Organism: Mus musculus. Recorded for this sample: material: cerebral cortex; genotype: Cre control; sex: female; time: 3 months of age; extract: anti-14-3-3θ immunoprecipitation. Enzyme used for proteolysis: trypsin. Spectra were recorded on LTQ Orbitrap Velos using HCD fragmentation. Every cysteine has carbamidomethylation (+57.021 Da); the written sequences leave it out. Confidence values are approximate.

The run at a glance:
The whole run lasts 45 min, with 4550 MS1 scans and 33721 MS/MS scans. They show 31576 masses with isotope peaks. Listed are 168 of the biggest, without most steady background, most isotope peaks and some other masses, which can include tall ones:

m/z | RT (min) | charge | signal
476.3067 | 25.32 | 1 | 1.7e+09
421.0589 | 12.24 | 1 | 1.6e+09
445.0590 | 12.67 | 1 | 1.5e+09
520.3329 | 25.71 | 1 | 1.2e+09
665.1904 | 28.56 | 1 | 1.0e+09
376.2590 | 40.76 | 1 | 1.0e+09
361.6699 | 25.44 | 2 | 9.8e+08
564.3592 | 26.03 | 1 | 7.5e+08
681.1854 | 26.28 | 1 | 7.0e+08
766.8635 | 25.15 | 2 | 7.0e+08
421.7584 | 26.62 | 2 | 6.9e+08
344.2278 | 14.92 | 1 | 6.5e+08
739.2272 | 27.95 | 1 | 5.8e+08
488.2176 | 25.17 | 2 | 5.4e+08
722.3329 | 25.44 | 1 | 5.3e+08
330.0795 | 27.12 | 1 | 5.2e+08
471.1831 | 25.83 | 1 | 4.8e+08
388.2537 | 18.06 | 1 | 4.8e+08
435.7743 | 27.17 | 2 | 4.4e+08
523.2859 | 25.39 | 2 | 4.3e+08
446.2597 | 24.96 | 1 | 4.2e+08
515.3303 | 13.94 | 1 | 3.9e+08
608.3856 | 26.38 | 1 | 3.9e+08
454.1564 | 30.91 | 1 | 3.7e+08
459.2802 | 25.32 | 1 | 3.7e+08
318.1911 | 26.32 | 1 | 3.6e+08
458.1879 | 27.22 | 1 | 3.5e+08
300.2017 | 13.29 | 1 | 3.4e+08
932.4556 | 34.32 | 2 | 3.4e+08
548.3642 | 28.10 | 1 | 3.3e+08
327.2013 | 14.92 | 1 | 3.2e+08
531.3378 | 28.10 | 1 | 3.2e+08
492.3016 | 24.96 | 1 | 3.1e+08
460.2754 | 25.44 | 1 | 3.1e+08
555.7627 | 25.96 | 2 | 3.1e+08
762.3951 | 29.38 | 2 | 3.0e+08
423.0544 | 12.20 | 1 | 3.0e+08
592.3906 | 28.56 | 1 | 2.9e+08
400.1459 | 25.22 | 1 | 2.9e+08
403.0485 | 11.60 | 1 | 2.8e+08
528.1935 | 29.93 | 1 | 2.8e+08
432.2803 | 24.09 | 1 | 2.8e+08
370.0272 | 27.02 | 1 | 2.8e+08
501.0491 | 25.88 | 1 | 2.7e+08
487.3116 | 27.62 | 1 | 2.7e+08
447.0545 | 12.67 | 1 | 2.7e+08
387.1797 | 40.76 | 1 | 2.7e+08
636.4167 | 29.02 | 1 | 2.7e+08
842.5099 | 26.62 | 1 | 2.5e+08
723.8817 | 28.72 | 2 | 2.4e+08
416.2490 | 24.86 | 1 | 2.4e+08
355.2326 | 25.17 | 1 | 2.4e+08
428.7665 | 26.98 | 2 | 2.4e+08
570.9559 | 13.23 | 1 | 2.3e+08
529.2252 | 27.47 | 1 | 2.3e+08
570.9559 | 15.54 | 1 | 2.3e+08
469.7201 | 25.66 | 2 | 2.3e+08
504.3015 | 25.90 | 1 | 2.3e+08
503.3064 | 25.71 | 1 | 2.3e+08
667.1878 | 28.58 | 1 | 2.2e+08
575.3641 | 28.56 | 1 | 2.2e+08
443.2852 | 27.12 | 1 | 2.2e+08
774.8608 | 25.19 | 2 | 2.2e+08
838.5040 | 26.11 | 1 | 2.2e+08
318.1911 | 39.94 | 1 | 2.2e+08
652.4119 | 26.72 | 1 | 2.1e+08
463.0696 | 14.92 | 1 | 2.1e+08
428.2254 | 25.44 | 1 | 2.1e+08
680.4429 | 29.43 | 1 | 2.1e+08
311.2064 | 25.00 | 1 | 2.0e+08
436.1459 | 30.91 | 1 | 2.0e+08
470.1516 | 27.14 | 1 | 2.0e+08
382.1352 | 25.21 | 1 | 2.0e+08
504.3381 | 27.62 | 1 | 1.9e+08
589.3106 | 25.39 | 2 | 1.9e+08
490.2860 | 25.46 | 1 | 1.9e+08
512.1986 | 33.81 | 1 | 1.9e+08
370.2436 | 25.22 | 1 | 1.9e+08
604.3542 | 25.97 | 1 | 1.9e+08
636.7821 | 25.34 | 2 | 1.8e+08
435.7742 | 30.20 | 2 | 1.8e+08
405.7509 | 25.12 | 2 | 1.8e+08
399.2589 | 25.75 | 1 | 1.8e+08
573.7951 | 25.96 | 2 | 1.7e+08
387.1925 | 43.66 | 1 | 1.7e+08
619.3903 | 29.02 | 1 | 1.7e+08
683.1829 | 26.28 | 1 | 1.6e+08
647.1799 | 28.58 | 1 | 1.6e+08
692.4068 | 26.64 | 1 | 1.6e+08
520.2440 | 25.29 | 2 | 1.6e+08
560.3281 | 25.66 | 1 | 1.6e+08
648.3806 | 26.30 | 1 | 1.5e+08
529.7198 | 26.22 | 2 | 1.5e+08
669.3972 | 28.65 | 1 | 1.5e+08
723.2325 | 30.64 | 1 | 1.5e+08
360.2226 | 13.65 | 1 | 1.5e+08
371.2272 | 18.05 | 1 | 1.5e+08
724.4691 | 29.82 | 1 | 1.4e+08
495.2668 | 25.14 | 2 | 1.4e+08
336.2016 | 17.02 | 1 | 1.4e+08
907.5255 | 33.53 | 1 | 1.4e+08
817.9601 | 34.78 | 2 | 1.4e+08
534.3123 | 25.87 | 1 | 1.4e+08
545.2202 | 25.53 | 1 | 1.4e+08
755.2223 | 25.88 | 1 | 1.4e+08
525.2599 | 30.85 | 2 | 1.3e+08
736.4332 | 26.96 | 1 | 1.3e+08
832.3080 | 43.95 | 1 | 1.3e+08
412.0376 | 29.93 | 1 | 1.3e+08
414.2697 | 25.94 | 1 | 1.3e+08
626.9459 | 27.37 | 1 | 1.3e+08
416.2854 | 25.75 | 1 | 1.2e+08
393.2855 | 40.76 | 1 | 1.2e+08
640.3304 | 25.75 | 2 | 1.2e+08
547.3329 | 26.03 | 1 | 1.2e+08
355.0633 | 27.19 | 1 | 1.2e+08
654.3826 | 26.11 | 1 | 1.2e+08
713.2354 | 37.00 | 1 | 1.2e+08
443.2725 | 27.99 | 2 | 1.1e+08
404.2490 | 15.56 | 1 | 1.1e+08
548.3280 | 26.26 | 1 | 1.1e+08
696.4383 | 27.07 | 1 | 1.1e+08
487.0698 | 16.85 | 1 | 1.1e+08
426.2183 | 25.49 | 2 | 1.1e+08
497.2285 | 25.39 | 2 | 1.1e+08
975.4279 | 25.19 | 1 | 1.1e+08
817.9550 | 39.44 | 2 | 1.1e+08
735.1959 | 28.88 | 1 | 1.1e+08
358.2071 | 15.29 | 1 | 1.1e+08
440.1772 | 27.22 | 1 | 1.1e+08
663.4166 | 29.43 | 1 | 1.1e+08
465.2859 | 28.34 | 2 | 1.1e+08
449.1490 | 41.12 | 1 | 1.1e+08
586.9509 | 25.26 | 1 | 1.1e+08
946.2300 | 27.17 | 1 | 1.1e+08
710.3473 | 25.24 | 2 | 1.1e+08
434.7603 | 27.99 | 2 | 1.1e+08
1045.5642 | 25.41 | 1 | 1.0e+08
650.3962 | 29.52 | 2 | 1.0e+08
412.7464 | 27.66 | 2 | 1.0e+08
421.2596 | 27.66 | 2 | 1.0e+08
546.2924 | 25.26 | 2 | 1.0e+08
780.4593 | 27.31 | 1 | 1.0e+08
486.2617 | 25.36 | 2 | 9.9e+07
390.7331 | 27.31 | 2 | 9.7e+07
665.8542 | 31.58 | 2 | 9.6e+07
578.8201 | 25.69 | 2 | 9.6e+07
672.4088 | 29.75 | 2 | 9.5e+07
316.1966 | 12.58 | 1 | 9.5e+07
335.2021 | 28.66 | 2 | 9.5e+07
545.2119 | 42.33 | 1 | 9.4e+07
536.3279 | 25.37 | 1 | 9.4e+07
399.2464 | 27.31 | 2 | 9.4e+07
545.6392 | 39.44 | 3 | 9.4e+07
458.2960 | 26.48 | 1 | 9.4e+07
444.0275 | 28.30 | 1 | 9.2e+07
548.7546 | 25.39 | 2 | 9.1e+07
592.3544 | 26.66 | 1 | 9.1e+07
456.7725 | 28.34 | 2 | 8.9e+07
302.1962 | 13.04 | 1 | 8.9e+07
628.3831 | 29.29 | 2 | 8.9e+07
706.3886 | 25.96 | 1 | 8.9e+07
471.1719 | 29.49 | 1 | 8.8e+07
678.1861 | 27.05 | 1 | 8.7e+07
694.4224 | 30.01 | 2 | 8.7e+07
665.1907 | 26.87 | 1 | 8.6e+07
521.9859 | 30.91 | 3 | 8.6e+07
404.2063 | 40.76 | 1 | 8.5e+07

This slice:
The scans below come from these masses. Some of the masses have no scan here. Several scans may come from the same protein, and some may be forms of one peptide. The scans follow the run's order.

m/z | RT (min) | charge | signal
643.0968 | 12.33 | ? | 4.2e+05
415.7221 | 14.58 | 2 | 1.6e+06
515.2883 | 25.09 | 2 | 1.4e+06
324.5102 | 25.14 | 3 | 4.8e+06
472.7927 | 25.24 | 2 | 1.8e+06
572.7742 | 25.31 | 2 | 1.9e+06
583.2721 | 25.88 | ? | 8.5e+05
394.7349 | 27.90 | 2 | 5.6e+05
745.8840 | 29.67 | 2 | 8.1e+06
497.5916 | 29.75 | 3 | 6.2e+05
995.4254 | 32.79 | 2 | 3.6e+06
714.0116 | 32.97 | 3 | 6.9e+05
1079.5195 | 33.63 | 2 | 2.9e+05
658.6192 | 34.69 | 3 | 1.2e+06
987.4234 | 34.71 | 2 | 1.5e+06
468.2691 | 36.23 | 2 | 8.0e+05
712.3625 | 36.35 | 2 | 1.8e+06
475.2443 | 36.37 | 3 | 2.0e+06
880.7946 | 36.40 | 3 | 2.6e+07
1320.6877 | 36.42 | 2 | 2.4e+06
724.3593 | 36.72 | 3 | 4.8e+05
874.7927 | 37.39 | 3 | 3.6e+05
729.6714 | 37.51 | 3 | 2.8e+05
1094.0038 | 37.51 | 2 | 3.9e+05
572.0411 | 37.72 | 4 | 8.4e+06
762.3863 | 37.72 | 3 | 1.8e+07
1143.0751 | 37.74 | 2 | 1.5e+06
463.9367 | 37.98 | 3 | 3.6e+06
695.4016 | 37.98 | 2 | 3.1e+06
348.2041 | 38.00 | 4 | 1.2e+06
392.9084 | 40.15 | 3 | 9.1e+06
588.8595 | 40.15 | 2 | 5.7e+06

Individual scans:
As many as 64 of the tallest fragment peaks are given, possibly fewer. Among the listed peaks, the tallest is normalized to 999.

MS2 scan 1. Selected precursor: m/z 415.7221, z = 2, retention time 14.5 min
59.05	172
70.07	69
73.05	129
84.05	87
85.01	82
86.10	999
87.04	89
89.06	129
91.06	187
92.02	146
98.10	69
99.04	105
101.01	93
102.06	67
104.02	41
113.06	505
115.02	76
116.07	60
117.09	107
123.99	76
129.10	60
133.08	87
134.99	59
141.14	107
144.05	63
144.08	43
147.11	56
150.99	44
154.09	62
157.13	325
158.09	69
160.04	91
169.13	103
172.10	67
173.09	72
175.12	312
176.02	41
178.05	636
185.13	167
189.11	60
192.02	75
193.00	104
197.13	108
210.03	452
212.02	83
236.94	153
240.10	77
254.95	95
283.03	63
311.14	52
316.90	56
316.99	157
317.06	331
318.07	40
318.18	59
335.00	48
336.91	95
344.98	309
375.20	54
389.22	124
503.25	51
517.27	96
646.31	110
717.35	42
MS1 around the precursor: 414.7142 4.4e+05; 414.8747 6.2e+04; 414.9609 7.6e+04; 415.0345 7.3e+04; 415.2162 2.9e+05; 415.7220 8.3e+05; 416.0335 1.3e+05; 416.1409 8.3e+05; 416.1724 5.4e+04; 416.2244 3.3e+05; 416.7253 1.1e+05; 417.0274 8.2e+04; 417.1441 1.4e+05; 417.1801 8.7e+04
Peak annotations:
| m/z | ion |
|---|---|
| 175.12 | y1 +R |
| 318.18 | y2 +E(+14.02) |
| 389.22 | y3 +A |
| 517.27 | y4 +Q |
| 646.31 | y5 +E |
| 717.35 | y6 +A |
| 185.13 | b2 +LA |
| 158.09 | y1-NH3 |
| 157.13 | a2 |
| 84.05 | Imm-E-H2O |
| 86.10 | Imm-L/I |
| 102.06 | Imm-E |
Possible identities: {"LAEQAE(+14.02)R": "likely"}

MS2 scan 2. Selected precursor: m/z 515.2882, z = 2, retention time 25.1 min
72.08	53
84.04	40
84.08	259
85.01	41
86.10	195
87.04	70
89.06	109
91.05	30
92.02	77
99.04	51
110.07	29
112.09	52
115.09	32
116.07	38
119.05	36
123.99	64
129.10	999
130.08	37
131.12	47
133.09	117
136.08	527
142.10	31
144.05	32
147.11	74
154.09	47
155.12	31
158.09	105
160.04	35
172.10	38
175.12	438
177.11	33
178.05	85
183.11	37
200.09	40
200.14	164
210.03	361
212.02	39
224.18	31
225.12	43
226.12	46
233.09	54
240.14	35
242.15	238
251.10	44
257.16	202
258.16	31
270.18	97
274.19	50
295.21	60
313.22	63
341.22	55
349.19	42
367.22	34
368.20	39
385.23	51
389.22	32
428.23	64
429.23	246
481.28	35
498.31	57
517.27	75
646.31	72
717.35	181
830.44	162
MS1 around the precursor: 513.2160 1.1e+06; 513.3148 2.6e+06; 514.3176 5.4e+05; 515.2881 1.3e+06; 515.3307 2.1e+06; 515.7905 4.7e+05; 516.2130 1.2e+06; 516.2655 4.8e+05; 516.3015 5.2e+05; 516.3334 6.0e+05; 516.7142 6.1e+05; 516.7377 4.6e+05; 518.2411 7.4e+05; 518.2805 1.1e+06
Peak annotations:
| m/z | ion |
|---|---|
| 175.12 | y1 +R |
| 517.27 | y4 +QAE(+14.02) |
| 646.31 | y5 +E |
| 717.35 | y6 +A |
| 830.44 | y7 +L |
| 200.14 | b2 +AK |
| 313.22 | b3 +L |
| 158.09 | y1-NH3 |
| 183.11 | b2-NH3 |
| 295.21 | b3-H2O |
| 84.04 | Imm-E-H2O |
| 84.08 | Imm-K-NH3 |
| 86.10 | Imm-L/I |
| 112.09 | Imm-R-NH3 |
Possible identities: {"AKLAEQAE(+14.02)R": "probable"}

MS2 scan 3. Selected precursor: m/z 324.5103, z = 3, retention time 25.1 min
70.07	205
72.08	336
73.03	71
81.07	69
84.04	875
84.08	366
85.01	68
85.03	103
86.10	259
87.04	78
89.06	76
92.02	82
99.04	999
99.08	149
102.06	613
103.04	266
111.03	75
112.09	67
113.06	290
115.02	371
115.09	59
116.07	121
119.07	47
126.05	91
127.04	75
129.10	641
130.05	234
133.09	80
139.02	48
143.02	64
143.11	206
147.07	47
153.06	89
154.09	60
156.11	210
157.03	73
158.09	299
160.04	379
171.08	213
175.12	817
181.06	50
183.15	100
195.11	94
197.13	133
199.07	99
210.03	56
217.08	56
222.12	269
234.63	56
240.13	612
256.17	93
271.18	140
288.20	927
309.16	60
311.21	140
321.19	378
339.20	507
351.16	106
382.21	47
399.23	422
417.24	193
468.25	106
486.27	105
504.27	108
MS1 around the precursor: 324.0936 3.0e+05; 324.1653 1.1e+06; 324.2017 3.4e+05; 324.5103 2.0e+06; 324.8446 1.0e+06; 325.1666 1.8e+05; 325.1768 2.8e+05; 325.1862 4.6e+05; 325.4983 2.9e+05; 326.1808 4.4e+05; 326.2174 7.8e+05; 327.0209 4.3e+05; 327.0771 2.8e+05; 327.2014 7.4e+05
Peak annotations:
| m/z | ion |
|---|---|
| 175.12 | y1 +R |
| 288.20 | y2 +L |
| 417.24 | y3 +E |
| 504.27 | y4 +S |
| 240.13 | b2 +(-18.01)-EK |
| 339.20 | b3 +V |
| 158.09 | y1-NH3 |
| 271.18 | y2-NH3 |
| 399.23 | y3-H2O |
| 486.27 | y4-H2O |
| 222.12 | b2-H2O |
| 321.19 | b3-H2O |
| 84.04 | a1 |
| 311.21 | a3 |
| 199.07 | ES-H2O internal |
| 217.08 | ES internal |
| 72.08 | Imm-V |
| 84.08 | Imm-K-NH3 |
| 86.10 | Imm-L/I |
| 102.06 | Imm-E |
| 112.09 | Imm-R-NH3 |
Possible identities: {"(-18.01)-EKVESELR": "possible"}

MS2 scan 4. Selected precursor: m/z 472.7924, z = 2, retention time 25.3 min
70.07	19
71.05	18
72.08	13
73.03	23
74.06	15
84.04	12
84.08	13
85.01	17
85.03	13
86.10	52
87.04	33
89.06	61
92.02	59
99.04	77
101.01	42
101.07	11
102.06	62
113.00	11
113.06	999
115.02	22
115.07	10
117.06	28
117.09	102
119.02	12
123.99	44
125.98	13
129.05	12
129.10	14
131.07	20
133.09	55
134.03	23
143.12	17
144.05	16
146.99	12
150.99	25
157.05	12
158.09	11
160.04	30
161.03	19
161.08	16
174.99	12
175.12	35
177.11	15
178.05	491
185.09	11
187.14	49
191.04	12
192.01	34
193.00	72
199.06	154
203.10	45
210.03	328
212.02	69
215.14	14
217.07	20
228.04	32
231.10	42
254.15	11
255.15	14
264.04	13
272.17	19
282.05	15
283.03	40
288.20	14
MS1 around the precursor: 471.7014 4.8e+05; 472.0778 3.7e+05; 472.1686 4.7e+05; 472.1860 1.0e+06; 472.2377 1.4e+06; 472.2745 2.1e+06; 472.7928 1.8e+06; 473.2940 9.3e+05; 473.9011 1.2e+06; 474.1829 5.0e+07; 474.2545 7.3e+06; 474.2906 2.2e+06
Peak annotations: none made
Possible identities: unidentified

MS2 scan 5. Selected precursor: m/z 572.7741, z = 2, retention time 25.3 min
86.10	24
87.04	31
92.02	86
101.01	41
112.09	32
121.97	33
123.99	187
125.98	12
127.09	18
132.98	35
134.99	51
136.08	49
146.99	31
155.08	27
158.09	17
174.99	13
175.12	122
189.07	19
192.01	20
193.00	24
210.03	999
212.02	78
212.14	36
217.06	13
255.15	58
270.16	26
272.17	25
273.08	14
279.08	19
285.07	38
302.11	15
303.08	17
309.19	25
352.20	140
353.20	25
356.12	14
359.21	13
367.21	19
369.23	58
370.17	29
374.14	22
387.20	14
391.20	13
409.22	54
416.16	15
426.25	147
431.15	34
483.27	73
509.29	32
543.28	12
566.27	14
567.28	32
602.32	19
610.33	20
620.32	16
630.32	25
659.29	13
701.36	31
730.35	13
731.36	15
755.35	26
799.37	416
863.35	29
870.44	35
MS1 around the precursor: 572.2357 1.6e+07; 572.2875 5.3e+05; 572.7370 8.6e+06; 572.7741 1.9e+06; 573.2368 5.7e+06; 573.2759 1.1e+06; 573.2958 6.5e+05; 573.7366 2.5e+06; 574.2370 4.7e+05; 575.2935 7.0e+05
Peak annotations:
| m/z | ion |
|---|---|
| 175.12 | y1 +R |
| 272.17 | y2 +P |
| 369.23 | y3 +P |
| 426.25 | y4 +G |
| 610.33 | y6 +PS |
| 158.09 | y1-NH3 |
| 255.15 | y2-NH3 |
| 352.20 | y3-NH3 |
| 409.22 | y4-NH3 |
| 155.08 | b2-H2O |
| 370.17 | b4-H2O |
| 112.09 | Imm-R-NH3 |
Possible identities: {"TAQSM(+15.99)PSGPPR": "confident"}

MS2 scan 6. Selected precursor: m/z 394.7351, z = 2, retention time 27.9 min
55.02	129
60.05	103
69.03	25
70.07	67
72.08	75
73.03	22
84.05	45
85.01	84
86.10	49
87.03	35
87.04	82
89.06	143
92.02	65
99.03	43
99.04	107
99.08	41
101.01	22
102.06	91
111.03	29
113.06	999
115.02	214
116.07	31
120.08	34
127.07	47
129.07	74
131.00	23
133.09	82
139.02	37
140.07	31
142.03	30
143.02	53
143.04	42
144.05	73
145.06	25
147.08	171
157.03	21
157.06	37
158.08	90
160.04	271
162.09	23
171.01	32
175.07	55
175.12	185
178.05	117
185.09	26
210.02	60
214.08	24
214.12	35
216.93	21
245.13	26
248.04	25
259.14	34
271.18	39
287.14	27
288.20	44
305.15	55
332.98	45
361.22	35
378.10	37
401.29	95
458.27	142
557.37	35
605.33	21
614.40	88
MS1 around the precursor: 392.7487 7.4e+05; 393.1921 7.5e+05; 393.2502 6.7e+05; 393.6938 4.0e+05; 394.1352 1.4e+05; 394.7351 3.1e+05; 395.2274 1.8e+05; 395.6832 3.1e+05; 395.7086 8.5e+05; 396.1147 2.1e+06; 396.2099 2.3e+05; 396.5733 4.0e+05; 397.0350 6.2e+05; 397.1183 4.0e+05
Peak annotations:
| m/z | ion |
|---|---|
| 175.12 | y1 +R |
| 288.20 | y2 +L |
| 401.29 | y3 +L |
| 557.37 | y5 +GV |
| 614.40 | y6 +G |
| 175.07 | b2 +SS |
| 271.18 | y2-NH3 |
| 157.06 | b2-H2O |
| 214.08 | b3-H2O |
| 60.05 | a1 |
| 147.08 | a2 |
| 214.12 | GGV internal |
| 72.08 | Imm-V |
| 86.10 | Imm-L/I |
Possible identities: {"SSGGVLLR": "confident"}

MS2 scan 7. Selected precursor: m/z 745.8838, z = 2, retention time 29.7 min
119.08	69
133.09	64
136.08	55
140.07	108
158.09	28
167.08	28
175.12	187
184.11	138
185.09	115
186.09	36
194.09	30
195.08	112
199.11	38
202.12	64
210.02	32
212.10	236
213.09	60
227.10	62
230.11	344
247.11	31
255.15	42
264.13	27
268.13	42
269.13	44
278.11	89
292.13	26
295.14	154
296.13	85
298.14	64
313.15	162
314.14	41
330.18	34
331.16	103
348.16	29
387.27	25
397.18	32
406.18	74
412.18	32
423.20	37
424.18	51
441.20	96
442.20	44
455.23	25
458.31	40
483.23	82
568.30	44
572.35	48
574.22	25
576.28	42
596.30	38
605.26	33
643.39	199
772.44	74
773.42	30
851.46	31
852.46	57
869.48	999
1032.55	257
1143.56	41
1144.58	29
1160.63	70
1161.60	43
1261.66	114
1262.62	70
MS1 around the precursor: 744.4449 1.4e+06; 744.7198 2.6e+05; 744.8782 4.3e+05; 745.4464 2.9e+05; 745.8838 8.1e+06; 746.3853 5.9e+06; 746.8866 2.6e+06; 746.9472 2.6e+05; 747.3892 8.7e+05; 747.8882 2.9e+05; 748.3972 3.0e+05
Peak annotations:
| m/z | ion |
|---|---|
| 175.12 | y1 +R |
| 387.27 | y3 +LV |
| 458.31 | y4 +A |
| 572.35 | y5 +N |
| 643.39 | y6 +A |
| 772.44 | y7 +E |
| 869.48 | y8 +P |
| 1032.55 | y9 +Y |
| 1261.66 | y11 +TQ |
| 230.11 | b2 +QT |
| 331.16 | b3 +T |
| 158.09 | y1-NH3 |
| 851.46 | y8-H2O |
| 852.46 | y8-NH3 |
| 1143.56 | y10-NH3 |
| 212.10 | b2-H2O |
| 213.09 | b2-NH3 |
| 313.15 | b3-H2O |
| 314.14 | b3-NH3 |
| 441.20 | b4-H2O |
| 442.20 | b4-NH3 |
| 605.26 | b5-NH3 |
| 202.12 | a2 |
| 186.09 | AN internal |
| 199.11 | PE-CO internal |
| 227.10 | PE internal |
| 264.13 | QY-CO internal |
| 292.13 | QY internal |
| 298.14 | PEA internal |
| 412.18 | PEAN internal |
| 596.30 | PEANAL internal |
| 136.08 | Imm-Y |
Possible identities: {"QTTQYPEANALVR": "confident"}

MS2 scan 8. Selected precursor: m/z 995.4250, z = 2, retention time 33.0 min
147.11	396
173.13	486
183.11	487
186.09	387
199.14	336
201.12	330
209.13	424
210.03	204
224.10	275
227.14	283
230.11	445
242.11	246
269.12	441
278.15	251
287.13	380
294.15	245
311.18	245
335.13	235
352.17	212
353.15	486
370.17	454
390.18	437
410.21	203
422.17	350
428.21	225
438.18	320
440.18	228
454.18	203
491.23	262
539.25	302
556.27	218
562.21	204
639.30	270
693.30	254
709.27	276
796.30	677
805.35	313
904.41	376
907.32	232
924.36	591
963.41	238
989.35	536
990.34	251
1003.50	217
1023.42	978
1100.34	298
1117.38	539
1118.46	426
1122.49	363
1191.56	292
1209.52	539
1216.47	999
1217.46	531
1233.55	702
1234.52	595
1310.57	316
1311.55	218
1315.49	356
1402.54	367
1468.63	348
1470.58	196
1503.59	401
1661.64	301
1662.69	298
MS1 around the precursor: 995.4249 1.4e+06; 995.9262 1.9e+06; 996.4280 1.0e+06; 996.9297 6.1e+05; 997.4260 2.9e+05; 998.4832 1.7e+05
Peak annotations:
| m/z | ion |
|---|---|
| 147.11 | y1 +K |
| 278.15 | y2 +M |
| 438.18 | y3 +C |
| 227.14 | b2 +(+42.01)-LA |
| 1003.50 | b8 |
| 1233.55 | b10 +DD |
| 709.27 | y11-H2O++ |
| 209.13 | b2-H2O |
| 199.14 | a2 |
Possible identities: {"(+42.01)-LAEQAERYDDM(+15.99)ATCMK": "unlikely"}

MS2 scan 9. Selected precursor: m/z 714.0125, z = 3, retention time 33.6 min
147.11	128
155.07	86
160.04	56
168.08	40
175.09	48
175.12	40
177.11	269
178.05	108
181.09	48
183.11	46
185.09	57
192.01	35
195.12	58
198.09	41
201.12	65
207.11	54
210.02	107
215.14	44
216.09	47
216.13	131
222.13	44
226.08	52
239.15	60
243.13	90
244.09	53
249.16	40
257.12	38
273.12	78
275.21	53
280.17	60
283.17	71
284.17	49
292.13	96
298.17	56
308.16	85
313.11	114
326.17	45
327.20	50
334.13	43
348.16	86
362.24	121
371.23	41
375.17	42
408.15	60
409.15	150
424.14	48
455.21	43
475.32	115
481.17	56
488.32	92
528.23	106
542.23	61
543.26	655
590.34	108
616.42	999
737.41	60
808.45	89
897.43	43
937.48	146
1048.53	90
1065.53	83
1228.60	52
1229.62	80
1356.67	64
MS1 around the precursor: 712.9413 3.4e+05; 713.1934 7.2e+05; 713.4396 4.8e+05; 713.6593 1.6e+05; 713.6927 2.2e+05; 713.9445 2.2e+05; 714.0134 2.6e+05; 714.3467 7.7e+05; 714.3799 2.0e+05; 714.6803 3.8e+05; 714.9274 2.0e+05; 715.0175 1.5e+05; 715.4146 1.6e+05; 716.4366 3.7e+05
Peak annotations:
| m/z | ion |
|---|---|
| 147.11 | y1 +K |
| 275.21 | y2 +K |
| 362.24 | y3 +S |
| 475.32 | y4 +I |
| 590.34 | y5 +D |
| 737.41 | y6 +F |
| 808.45 | y7 +A |
| 937.48 | y8 +E |
| 1065.53 | y9 +Q |
| 1228.60 | y10 +Y |
| 1356.67 | y12 +GA |
| 326.17 | b3 +(-17.03)-QTI |
| 455.21 | b4 +E |
| 1048.53 | y9-NH3 |
| 308.16 | b3-H2O |
| 185.09 | a2 |
| 298.17 | a3 |
| 273.12 | SQG internal |
| 292.13 | GAY internal |
Possible identities: {"(-17.03)-QTIENSQGAYQEAFDISKK": "confident"}

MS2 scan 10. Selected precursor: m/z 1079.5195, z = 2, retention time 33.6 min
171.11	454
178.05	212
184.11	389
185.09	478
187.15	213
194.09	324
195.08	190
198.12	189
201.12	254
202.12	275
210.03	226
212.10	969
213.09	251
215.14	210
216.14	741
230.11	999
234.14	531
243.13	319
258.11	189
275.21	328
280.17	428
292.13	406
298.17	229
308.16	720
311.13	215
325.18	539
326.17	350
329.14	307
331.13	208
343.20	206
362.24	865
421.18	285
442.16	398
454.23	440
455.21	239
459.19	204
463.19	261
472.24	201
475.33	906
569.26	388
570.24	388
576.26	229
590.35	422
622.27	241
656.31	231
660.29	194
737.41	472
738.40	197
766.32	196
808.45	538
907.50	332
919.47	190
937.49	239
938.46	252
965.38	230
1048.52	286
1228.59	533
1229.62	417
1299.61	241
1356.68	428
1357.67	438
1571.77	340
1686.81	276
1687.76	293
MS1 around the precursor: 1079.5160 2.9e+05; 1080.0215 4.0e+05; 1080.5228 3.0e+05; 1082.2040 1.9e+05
Compared with scan 9, the neutral mass is about 18.01 Da heavier. Shared peaks include scan 9's y2, y3, y4, y5, y6, y7, y8 and y12.
Peak annotations:
| m/z | ion |
|---|---|
| 275.21 | y2 +KK |
| 362.24 | y3 +S |
| 475.33 | y4 +I |
| 590.35 | y5 +D |
| 737.41 | y6 +F |
| 808.45 | y7 +A |
| 937.49 | y8 +E |
| 1356.68 | y12 |
| 1571.77 | y14 +SQ |
| 1686.81 | y15 +N(+0.98) |
| 230.11 | b2 +QT |
| 343.20 | b3 +I |
| 472.24 | b4 +E |
| 1048.52 | y9-NH3 |
| 212.10 | b2-H2O |
| 213.09 | b2-NH3 |
| 325.18 | b3-H2O |
| 326.17 | b3-NH3 |
| 454.23 | b4-H2O |
| 455.21 | b4-NH3 |
| 569.26 | b5-H2O |
| 570.24 | b5-NH3 |
| 202.12 | a2 |
| 187.15 | TI-CO internal |
| 198.12 | SK-H2O internal |
| 201.12 | IS internal |
| 215.14 | TI internal |
| 216.14 | SK internal |
| 243.13 | IE internal |
| 258.11 | QE internal |
| 292.13 | YQ internal |
| 331.13 | N(+0.98)SQ internal |
| 1357.67 | y12 isotope |
Possible identities: {"QTIEN(+0.98)SQGAYQEAFDISKK": "likely", "QTIENSQGAYQ(+0.98)EAFDISKK": "unlikely"}
These differ only in where the modification sits.

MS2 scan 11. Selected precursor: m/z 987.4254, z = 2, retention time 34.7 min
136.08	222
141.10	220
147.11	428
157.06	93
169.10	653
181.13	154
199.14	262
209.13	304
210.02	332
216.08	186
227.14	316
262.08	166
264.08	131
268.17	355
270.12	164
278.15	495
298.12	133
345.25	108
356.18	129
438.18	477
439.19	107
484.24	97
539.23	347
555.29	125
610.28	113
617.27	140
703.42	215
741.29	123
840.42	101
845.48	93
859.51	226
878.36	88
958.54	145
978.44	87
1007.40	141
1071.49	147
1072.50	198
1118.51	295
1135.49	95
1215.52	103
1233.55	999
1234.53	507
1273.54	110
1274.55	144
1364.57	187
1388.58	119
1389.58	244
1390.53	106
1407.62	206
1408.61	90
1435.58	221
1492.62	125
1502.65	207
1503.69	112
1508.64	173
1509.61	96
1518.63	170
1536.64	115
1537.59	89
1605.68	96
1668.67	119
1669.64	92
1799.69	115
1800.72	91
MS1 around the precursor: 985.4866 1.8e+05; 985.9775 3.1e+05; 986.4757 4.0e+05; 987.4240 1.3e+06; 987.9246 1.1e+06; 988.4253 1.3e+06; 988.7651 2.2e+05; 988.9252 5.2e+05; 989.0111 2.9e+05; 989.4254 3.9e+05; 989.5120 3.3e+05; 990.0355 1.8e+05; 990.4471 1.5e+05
Peak annotations:
| m/z | ion |
|---|---|
| 147.11 | y1 +K |
| 278.15 | y2 +M |
| 438.18 | y3 +C |
| 539.23 | y4 +T |
| 610.28 | y5 +A |
| 227.14 | b2 +(+42.01)-LA |
| 356.18 | b3 +E |
| 484.24 | b4 +Q |
| 555.29 | b5 +A |
| 840.42 | b7 +ER |
| 1118.51 | b9 +YD |
| 1233.55 | b10 +D |
| 617.27 | b10++ |
| 1364.57 | b11 +M |
| 1536.64 | b13 +AT |
| 1800.72 | y15-H2O |
| 209.13 | b2-H2O |
| 1215.52 | b10-H2O |
| 1518.63 | b13-H2O |
| 199.14 | a2 |
| 262.08 | TC internal |
| 136.08 | Imm-Y |
Possible identities: {"(+42.01)-LAEQAERYDDMATCMK": "probable"}

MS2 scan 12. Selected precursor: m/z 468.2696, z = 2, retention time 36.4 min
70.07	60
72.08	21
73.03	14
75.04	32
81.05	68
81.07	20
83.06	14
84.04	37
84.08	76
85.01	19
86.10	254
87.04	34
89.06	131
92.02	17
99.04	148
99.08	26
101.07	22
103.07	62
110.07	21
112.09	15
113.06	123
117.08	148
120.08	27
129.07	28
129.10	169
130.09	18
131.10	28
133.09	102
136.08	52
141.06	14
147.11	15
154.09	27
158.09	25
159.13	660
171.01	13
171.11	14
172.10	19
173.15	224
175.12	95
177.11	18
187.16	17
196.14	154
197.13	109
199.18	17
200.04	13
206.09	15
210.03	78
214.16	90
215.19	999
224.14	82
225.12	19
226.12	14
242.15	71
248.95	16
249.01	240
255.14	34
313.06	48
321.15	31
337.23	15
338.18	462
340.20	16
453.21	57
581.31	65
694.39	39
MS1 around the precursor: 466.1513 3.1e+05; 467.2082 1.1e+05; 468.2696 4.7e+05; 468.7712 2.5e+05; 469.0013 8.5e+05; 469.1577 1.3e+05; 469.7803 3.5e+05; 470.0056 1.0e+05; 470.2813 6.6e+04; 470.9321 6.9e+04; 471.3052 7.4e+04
Peak annotations:
| m/z | ion |
|---|---|
| 175.12 | y1 +R |
| 338.18 | y2 +Y |
| 453.21 | y3 +D |
| 581.31 | y4 +K |
| 694.39 | y5 +I |
| 242.15 | b2 +QL |
| 158.09 | y1-NH3 |
| 321.15 | y2-NH3 |
| 224.14 | b2-H2O |
| 225.12 | b2-NH3 |
| 337.23 | b3-H2O |
| 101.07 | a1 |
| 214.16 | a2 |
| 84.04 | Imm-Q-NH3 |
| 84.08 | Imm-K-NH3 |
| 86.10 | Imm-L/I |
| 112.09 | Imm-R-NH3 |
| 136.08 | Imm-Y |
Possible identities: {"QLIKDYR": "confident"}

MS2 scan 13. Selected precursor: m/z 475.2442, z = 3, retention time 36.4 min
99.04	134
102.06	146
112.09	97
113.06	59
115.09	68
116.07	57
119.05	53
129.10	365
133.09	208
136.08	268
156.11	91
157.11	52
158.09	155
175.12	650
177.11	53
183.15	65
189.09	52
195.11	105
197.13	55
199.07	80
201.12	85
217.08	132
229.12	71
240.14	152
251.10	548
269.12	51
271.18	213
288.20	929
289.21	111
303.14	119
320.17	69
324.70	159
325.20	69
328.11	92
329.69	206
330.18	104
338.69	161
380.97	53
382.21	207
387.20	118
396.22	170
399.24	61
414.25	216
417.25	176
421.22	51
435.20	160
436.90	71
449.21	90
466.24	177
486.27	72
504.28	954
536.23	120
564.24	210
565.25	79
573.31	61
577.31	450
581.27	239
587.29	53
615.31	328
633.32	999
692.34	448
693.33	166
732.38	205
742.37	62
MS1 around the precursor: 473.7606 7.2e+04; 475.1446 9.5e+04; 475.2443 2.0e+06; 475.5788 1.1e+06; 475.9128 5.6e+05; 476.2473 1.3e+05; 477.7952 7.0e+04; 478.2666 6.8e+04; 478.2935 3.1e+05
Peak annotations:
| m/z | ion |
|---|---|
| 175.12 | y1 +R |
| 288.20 | y2 +L |
| 417.25 | y3 +E |
| 504.28 | y4 +S |
| 633.32 | y5 +E |
| 732.38 | y6 +V |
| 573.31 | y9++ +REK |
| 435.20 | b3 +DYR |
| 564.24 | b4 +E |
| 692.34 | b5 +K |
| 157.11 | y1-H2O |
| 158.09 | y1-NH3 |
| 271.18 | y2-NH3 |
| 399.24 | y3-H2O |
| 486.27 | y4-H2O |
| 615.31 | y5-H2O |
| 387.20 | b6-H2O++ |
| 251.10 | a2 |
| 189.09 | ES-CO internal |
| 199.07 | ES-H2O internal |
| 201.12 | VE-CO internal |
| 217.08 | ES internal |
| 229.12 | VE internal |
| 320.17 | YR internal |
| 414.25 | REK internal |
| 449.21 | YRE internal |
| 577.31 | YREK internal |
| 102.06 | Imm-E |
| 112.09 | Imm-R-NH3 |
| 136.08 | Imm-Y |
Possible identities: {"DYREKVESELR": "confident"}

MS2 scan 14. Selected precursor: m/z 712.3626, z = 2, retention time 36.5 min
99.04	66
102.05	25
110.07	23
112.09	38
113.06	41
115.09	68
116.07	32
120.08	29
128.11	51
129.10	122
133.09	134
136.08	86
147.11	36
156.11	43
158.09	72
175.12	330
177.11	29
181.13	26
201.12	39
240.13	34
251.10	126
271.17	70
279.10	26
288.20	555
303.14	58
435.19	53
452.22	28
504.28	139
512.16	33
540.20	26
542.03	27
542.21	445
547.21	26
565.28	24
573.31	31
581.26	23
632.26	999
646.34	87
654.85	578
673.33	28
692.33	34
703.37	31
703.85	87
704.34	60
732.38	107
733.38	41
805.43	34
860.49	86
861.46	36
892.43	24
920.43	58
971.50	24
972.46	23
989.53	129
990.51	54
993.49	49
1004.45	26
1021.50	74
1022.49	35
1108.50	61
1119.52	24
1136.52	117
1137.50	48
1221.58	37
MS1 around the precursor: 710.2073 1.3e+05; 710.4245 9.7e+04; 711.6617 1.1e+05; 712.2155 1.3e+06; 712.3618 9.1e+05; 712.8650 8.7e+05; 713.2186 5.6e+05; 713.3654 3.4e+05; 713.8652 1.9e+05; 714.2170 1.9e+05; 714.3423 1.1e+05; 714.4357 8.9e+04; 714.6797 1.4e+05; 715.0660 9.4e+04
Same neutral mass as scan 13, in a different charge state and at about the same time. The peaks in common include scan 13's b3, b5, y1, y2, y4, y6 and y9++.
Peak annotations:
| m/z | ion |
|---|---|
| 175.12 | y1 +R |
| 288.20 | y2 +L |
| 504.28 | y4 +SE |
| 732.38 | y6 +VE |
| 860.49 | y7 +K |
| 989.53 | y8 +E |
| 573.31 | y9++ +R |
| 654.85 | y10++ +Y |
| 279.10 | b2 +DY |
| 435.19 | b3 +R |
| 692.33 | b5 +EK |
| 920.43 | b7 +VE |
| 1136.52 | b9 +SE |
| 158.09 | y1-NH3 |
| 271.17 | y2-NH3 |
| 971.50 | y8-H2O |
| 646.34 | y10-NH3++ |
| 547.21 | b4-NH3 |
| 452.22 | b7-NH3++ |
| 1119.52 | b9-NH3 |
| 251.10 | a2 |
| 703.37 | prec-H2O++ |
| 703.85 | prec-NH3++ |
| 102.05 | Imm-E |
| 112.09 | Imm-R-NH3 |
| 136.08 | Imm-Y |
Possible identities: {"DYREKVESELR": "confident"}

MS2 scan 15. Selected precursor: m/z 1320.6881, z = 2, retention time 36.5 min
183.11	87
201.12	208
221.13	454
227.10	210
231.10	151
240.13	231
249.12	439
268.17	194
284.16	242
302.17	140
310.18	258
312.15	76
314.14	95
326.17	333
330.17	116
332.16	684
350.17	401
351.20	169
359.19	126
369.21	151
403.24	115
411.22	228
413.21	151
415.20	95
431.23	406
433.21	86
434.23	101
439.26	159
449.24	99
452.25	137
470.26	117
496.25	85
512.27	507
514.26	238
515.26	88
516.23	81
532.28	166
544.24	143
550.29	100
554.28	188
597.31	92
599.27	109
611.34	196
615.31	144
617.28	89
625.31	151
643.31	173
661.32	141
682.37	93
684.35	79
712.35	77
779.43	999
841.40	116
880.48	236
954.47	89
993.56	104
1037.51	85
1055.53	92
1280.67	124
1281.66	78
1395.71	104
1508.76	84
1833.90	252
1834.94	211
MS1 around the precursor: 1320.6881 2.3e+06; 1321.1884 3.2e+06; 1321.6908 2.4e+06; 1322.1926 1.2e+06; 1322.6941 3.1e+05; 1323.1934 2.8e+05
Peak annotations:
| m/z | ion |
|---|---|
| 310.18 | y2 +YK |
| 411.22 | y3 +T |
| 512.27 | y4 +T |
| 611.34 | y5 +V |
| 682.37 | y6 +A |
| 779.43 | y7 +P |
| 880.48 | y8 +T |
| 993.56 | y9 +L |
| 1280.67 | y12 +ASE |
| 1395.71 | y13 +D |
| 249.12 | b2 +TF |
| 350.17 | b3 +T |
| 449.24 | b4 +V |
| 550.29 | b5 +T |
| 332.16 | b3-H2O |
| 431.23 | b4-H2O |
| 532.28 | b5-H2O |
| 661.32 | b6-H2O |
| 221.13 | a2 |
| 183.11 | TV-H2O internal |
| 201.12 | TV internal |
| 227.10 | PE internal |
| 268.17 | PAV internal |
| 284.16 | TVT-H2O internal |
| 302.17 | TVT internal |
| 326.17 | PEV internal |
| 359.19 | TEK internal |
| 369.21 | TPAV internal |
| 439.26 | PEVI internal |
| 470.26 | PAVTT internal |
| 554.28 | PEVID internal |
Possible identities: {"TFTVTEKPEVIDASELTPAVTTYK": "confident"}

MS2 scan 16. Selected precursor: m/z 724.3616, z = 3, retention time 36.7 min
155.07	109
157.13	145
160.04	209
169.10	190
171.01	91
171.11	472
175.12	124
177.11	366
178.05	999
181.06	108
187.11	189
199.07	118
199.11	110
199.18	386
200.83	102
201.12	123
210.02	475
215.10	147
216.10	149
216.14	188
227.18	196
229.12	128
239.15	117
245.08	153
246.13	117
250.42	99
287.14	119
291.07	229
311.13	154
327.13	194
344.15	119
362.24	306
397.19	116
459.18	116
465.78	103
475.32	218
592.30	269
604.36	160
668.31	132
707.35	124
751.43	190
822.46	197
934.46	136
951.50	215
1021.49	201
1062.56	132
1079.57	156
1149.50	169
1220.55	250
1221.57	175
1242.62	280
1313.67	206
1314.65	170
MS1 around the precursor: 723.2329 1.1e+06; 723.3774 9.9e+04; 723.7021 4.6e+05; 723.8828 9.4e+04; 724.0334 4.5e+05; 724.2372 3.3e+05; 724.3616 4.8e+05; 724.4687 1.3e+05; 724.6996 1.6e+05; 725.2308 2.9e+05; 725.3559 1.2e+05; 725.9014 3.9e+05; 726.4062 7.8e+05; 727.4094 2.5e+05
Peak annotations: none made
Possible identities: unassigned

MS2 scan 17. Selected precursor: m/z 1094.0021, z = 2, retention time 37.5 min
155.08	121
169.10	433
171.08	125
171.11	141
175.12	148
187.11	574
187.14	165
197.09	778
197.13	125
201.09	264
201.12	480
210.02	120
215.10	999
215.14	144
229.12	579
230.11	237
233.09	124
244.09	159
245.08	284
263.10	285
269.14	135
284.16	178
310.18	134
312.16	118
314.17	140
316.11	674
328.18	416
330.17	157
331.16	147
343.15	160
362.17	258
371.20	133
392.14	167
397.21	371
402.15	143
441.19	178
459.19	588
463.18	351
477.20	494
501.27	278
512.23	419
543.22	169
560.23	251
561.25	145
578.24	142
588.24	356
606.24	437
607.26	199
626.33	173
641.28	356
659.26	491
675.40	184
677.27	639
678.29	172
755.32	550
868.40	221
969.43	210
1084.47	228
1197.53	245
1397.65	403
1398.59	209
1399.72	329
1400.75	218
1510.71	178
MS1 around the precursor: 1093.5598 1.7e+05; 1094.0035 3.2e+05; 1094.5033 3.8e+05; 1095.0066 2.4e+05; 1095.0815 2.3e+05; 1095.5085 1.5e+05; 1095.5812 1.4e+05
Peak annotations:
| m/z | ion |
|---|---|
| 310.18 | y2 +YK |
| 397.21 | y3 +S |
| 512.23 | y4 +D |
| 641.28 | y5 +E |
| 755.32 | y6 +N |
| 868.40 | y7 +L |
| 969.43 | y8 +T |
| 1084.47 | y9 +D |
| 1397.65 | y12 +AEL |
| 1510.71 | y13 +I |
| 215.10 | b2 +(+42.01)-TA |
| 362.17 | b3 +F |
| 477.20 | b4 +D |
| 606.24 | b5 +E |
| 677.27 | b6 +A |
| 197.09 | b2-H2O |
| 459.19 | b4-H2O |
| 588.24 | b5-H2O |
| 659.26 | b6-H2O |
| 187.11 | a2 |
| 578.24 | a5 |
| 245.08 | DE internal |
| 263.10 | FD internal |
| 312.16 | LDT-H2O internal |
| 316.11 | DEA internal |
| 330.17 | LDT internal |
Possible identities: {"(+42.01)-TAFDEAIAELDTLNEDSYK": "probable"}

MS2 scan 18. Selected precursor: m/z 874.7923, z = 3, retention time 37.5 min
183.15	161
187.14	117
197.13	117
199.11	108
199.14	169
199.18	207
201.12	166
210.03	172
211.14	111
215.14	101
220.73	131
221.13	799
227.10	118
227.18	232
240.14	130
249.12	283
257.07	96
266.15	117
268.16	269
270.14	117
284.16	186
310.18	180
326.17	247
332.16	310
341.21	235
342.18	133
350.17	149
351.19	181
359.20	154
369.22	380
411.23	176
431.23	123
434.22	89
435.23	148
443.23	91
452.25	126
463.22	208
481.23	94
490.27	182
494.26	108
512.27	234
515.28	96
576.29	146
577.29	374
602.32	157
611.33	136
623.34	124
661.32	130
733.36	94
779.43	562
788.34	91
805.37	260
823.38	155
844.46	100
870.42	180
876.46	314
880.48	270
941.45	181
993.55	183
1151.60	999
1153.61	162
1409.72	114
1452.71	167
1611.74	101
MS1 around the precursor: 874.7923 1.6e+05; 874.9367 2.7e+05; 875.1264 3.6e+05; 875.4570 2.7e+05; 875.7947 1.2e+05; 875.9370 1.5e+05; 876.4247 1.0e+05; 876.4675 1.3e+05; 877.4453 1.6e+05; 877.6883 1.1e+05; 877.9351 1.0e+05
Peak annotations: none made
Possible identities: no confident match

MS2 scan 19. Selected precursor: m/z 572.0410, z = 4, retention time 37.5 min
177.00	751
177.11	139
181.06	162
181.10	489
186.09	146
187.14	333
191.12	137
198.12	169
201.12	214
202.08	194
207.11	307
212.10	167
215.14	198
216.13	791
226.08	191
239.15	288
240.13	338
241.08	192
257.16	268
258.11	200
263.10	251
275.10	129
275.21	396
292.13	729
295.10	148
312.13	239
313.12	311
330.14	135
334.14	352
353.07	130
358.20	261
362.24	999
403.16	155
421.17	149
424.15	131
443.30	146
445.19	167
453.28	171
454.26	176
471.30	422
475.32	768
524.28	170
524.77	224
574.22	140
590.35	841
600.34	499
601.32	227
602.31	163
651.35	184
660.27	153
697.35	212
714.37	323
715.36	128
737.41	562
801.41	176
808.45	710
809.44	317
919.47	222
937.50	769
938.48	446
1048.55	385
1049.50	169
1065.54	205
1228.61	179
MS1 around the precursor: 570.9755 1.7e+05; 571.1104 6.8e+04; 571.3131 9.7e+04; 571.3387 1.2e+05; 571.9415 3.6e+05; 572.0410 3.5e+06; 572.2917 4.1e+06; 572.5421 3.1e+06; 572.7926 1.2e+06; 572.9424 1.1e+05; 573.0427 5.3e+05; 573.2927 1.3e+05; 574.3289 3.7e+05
Compared with scan 9, this peptide measures about 145.12 Da heavier. Recurring here: that scan's y3, y4, y5, y6, y7, y8, y9 and y10. Shifted by that mass: that scan's b3 to 471.30 (b4 here), b4 to 600.34 (b5 here).
Peak annotations:
| m/z | ion |
|---|---|
| 275.21 | y2 +KK |
| 362.24 | y3 +S |
| 475.32 | y4 +I |
| 590.35 | y5 +D |
| 737.41 | y6 +F |
| 808.45 | y7 +A |
| 937.50 | y8 +E |
| 1065.54 | y9 +Q |
| 1228.61 | y10 +Y |
| 257.16 | b2 +KQ |
| 358.20 | b3 +T |
| 471.30 | b4 +I |
| 600.34 | b5 +E |
| 714.37 | b6 +N |
| 801.41 | b7 +S |
| 919.47 | y8-H2O |
| 1048.55 | y9-NH3 |
| 524.28 | y9-H2O++ |
| 524.77 | y9-NH3++ |
| 239.15 | b2-H2O |
| 240.13 | b2-NH3 |
| 453.28 | b4-H2O |
| 454.26 | b4-NH3 |
| 697.35 | b6-NH3 |
| 443.30 | a4 |
| 186.09 | QG internal |
| 187.14 | TI-CO internal |
| 198.12 | SK-H2O internal |
| 201.12 | IS internal |
| 202.08 | NS internal |
| 215.14 | TI internal |
| 216.13 | SK internal |
| 258.11 | QE internal |
| 263.10 | FD internal |
| 292.13 | YQ internal |
| 330.14 | NSQ internal |
| 334.14 | AFD internal |
| 403.16 | YQE-H2O internal |
| 421.17 | YQE internal |
Possible identities: {"KQTIENSQGAYQEAFDISKK": "confident"}

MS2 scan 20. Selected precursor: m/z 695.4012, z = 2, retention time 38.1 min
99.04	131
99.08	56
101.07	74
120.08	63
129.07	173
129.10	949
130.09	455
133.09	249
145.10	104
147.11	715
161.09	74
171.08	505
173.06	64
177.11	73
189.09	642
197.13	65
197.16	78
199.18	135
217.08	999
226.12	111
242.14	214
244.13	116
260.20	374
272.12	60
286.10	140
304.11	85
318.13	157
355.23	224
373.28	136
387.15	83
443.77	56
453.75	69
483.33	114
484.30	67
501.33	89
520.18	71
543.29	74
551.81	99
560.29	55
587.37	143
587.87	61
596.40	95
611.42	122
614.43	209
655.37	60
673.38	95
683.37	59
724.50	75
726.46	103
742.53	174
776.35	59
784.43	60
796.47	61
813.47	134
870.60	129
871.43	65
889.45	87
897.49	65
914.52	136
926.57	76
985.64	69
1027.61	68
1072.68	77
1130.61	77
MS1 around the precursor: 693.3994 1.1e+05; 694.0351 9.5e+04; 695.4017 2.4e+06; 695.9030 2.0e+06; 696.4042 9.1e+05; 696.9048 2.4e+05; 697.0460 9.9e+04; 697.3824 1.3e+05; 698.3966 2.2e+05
Peak annotations:
| m/z | ion |
|---|---|
| 147.11 | y1 +K |
| 260.20 | y2 +I |
| 373.28 | y3 +L |
| 501.33 | y4 +Q |
| 614.43 | y5 +L |
| 742.53 | y6 +K |
| 985.64 | y8 +DK |
| 1072.68 | y9 +S |
| 587.37 | y10++ +T |
| 217.08 | b2 +TD |
| 318.13 | b3 +T |
| 520.18 | b5 +SD |
| 889.45 | b8 +KKL |
| 1130.61 | b10 +QL |
| 129.10 | y1-H2O |
| 130.09 | y1-NH3 |
| 483.33 | y4-H2O |
| 387.15 | b4-H2O |
| 189.09 | a2 |
| 244.13 | DK internal |
| 286.10 | DTS-H2O internal |
| 304.11 | DTS internal |
| 355.23 | LQL internal |
| 101.07 | Imm-Q |
Possible identities: {"TDTSDKKLQLIK": "confident"}

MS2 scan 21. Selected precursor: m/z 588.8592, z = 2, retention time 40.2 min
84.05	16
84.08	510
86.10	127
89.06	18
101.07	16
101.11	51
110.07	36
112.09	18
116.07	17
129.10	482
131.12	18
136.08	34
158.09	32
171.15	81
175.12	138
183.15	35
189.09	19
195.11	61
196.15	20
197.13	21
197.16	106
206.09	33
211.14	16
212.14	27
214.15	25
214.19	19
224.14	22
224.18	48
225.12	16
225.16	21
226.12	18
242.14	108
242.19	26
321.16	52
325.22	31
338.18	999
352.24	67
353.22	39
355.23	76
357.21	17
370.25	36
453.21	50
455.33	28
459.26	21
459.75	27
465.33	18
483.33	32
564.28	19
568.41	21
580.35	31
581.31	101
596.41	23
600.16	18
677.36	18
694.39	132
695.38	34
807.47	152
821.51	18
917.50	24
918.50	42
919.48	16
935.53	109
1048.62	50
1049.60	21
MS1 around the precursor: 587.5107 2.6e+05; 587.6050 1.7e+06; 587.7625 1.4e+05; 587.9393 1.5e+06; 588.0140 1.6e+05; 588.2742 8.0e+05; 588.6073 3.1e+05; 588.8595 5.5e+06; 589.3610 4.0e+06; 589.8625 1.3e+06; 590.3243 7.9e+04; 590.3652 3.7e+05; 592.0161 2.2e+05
Relative to scan 12, this peptide measures about 241.18 Da heavier. Recurring here: scan 12's y1, y2, y3, y4 and y5. Shifted by that mass: that scan's b2 to 483.33 (b4 here).
Peak annotations:
| m/z | ion |
|---|---|
| 175.12 | y1 +R |
| 338.18 | y2 +Y |
| 453.21 | y3 +D |
| 581.31 | y4 +K |
| 694.39 | y5 +I |
| 807.47 | y6 +L |
| 935.53 | y7 +Q |
| 1048.62 | y8 +L |
| 242.19 | b2 +KL |
| 370.25 | b3 +Q |
| 483.33 | b4 +L |
| 596.41 | b5 +I |
| 158.09 | y1-NH3 |
| 321.16 | y2-NH3 |
| 564.28 | y4-NH3 |
| 677.36 | y5-NH3 |
| 917.50 | y7-H2O |
| 918.50 | y7-NH3 |
| 459.26 | y7-H2O++ |
| 459.75 | y7-NH3++ |
| 224.18 | b2-H2O |
| 225.16 | b2-NH3 |
| 352.24 | b3-H2O |
| 353.22 | b3-NH3 |
| 465.33 | b4-H2O |
| 821.51 | b7-H2O |
| 101.11 | a1 |
| 214.19 | a2 |
| 455.33 | a4 |
| 580.35 | prec-NH3++ |
| 355.23 | LQL internal |
| 357.21 | IKD internal |
| 84.05 | Imm-Q-NH3 |
| 84.08 | Imm-K-NH3 |
| 86.10 | Imm-L/I |
| 101.07 | Imm-Q |
| 112.09 | Imm-R-NH3 |
| 136.08 | Imm-Y |
Possible identities: {"KLQLIKDYR": "confident"}

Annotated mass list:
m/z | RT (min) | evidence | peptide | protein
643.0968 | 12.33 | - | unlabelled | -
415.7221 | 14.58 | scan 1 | LAEQAE(+14.02)R (uncertain) | Ywhaq (or a close relative), if the peptide is right
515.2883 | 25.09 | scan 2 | AKLAEQAE(+14.02)R | Ywhaq (or a close relative)
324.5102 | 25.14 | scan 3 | (-18.01)-EKVESELR (uncertain) | Ywhaq, if the peptide is right
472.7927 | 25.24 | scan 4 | unlabelled | -
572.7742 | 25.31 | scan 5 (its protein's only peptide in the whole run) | TAQSM(+15.99)PSGPPR | Ptprf (rests on one peptide)
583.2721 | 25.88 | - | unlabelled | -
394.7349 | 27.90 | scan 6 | SSGGVLLR | C1qc
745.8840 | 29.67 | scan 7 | QTTQYPEANALVR | C1qc
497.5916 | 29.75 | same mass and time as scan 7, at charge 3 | QTTQYPEANALVR | C1qc
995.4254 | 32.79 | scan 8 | (+42.01)-LAEQAERYDDM(+15.99)ATCMK (only a guess) | Ywhaq, if the peptide is right
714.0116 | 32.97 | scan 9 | (-17.03)-QTIENSQGAYQEAFDISKK | Ywhaq
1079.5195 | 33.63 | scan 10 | QTIEN(+0.98)SQGAYQEAFDISKK (site uncertain) | Ywhaq
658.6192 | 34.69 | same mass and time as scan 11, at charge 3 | (+42.01)-LAEQAERYDDMATCMK | Ywhaq
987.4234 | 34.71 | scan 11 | (+42.01)-LAEQAERYDDMATCMK | Ywhaq
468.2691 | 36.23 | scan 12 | QLIKDYR | Ywhaq
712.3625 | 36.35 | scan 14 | DYREKVESELR | Ywhaq
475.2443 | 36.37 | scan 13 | DYREKVESELR | Ywhaq
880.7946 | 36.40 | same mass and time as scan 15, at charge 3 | TFTVTEKPEVIDASELTPAVTTYK | spg of Streptococcus sp., a contaminant
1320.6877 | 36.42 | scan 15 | TFTVTEKPEVIDASELTPAVTTYK | spg of Streptococcus sp., a contaminant
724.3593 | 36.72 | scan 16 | unlabelled | -
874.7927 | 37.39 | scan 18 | unlabelled | -
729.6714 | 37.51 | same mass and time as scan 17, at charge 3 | (+42.01)-TAFDEAIAELDTLNEDSYK | Ywhaq
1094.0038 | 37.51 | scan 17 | (+42.01)-TAFDEAIAELDTLNEDSYK | Ywhaq
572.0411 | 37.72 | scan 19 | KQTIENSQGAYQEAFDISKK | Ywhaq
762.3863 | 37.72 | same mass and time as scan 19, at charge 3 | KQTIENSQGAYQEAFDISKK | Ywhaq
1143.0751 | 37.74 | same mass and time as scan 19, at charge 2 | KQTIENSQGAYQEAFDISKK | Ywhaq
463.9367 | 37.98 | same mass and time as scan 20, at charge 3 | TDTSDKKLQLIK | Ywhaq
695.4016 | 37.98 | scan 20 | TDTSDKKLQLIK | Ywhaq
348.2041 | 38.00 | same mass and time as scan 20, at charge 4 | TDTSDKKLQLIK | Ywhaq
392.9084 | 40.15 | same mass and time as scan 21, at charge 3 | KLQLIKDYR | Ywhaq
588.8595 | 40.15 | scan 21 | KLQLIKDYR | Ywhaq

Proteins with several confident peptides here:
- Scans 2, 9, 10, 11, 12, 13, 14, 17, 19, 20 and 21: 9 peptides of 14-3-3 protein theta (Ywhaq, P68254). These scans cover residues 10-27, 69-91, 139-158 and 194-212 of its 245 residues. 1 of the peptides could also come from a close relative. Scans 1, 3 and 8 may belong here too.
- Scans 6 and 7: 2 peptides of Complement C1q subcomponent subunit C (C1qc, Q02105). These scans cover residues 128-140 and 204-211 of its 246 residues.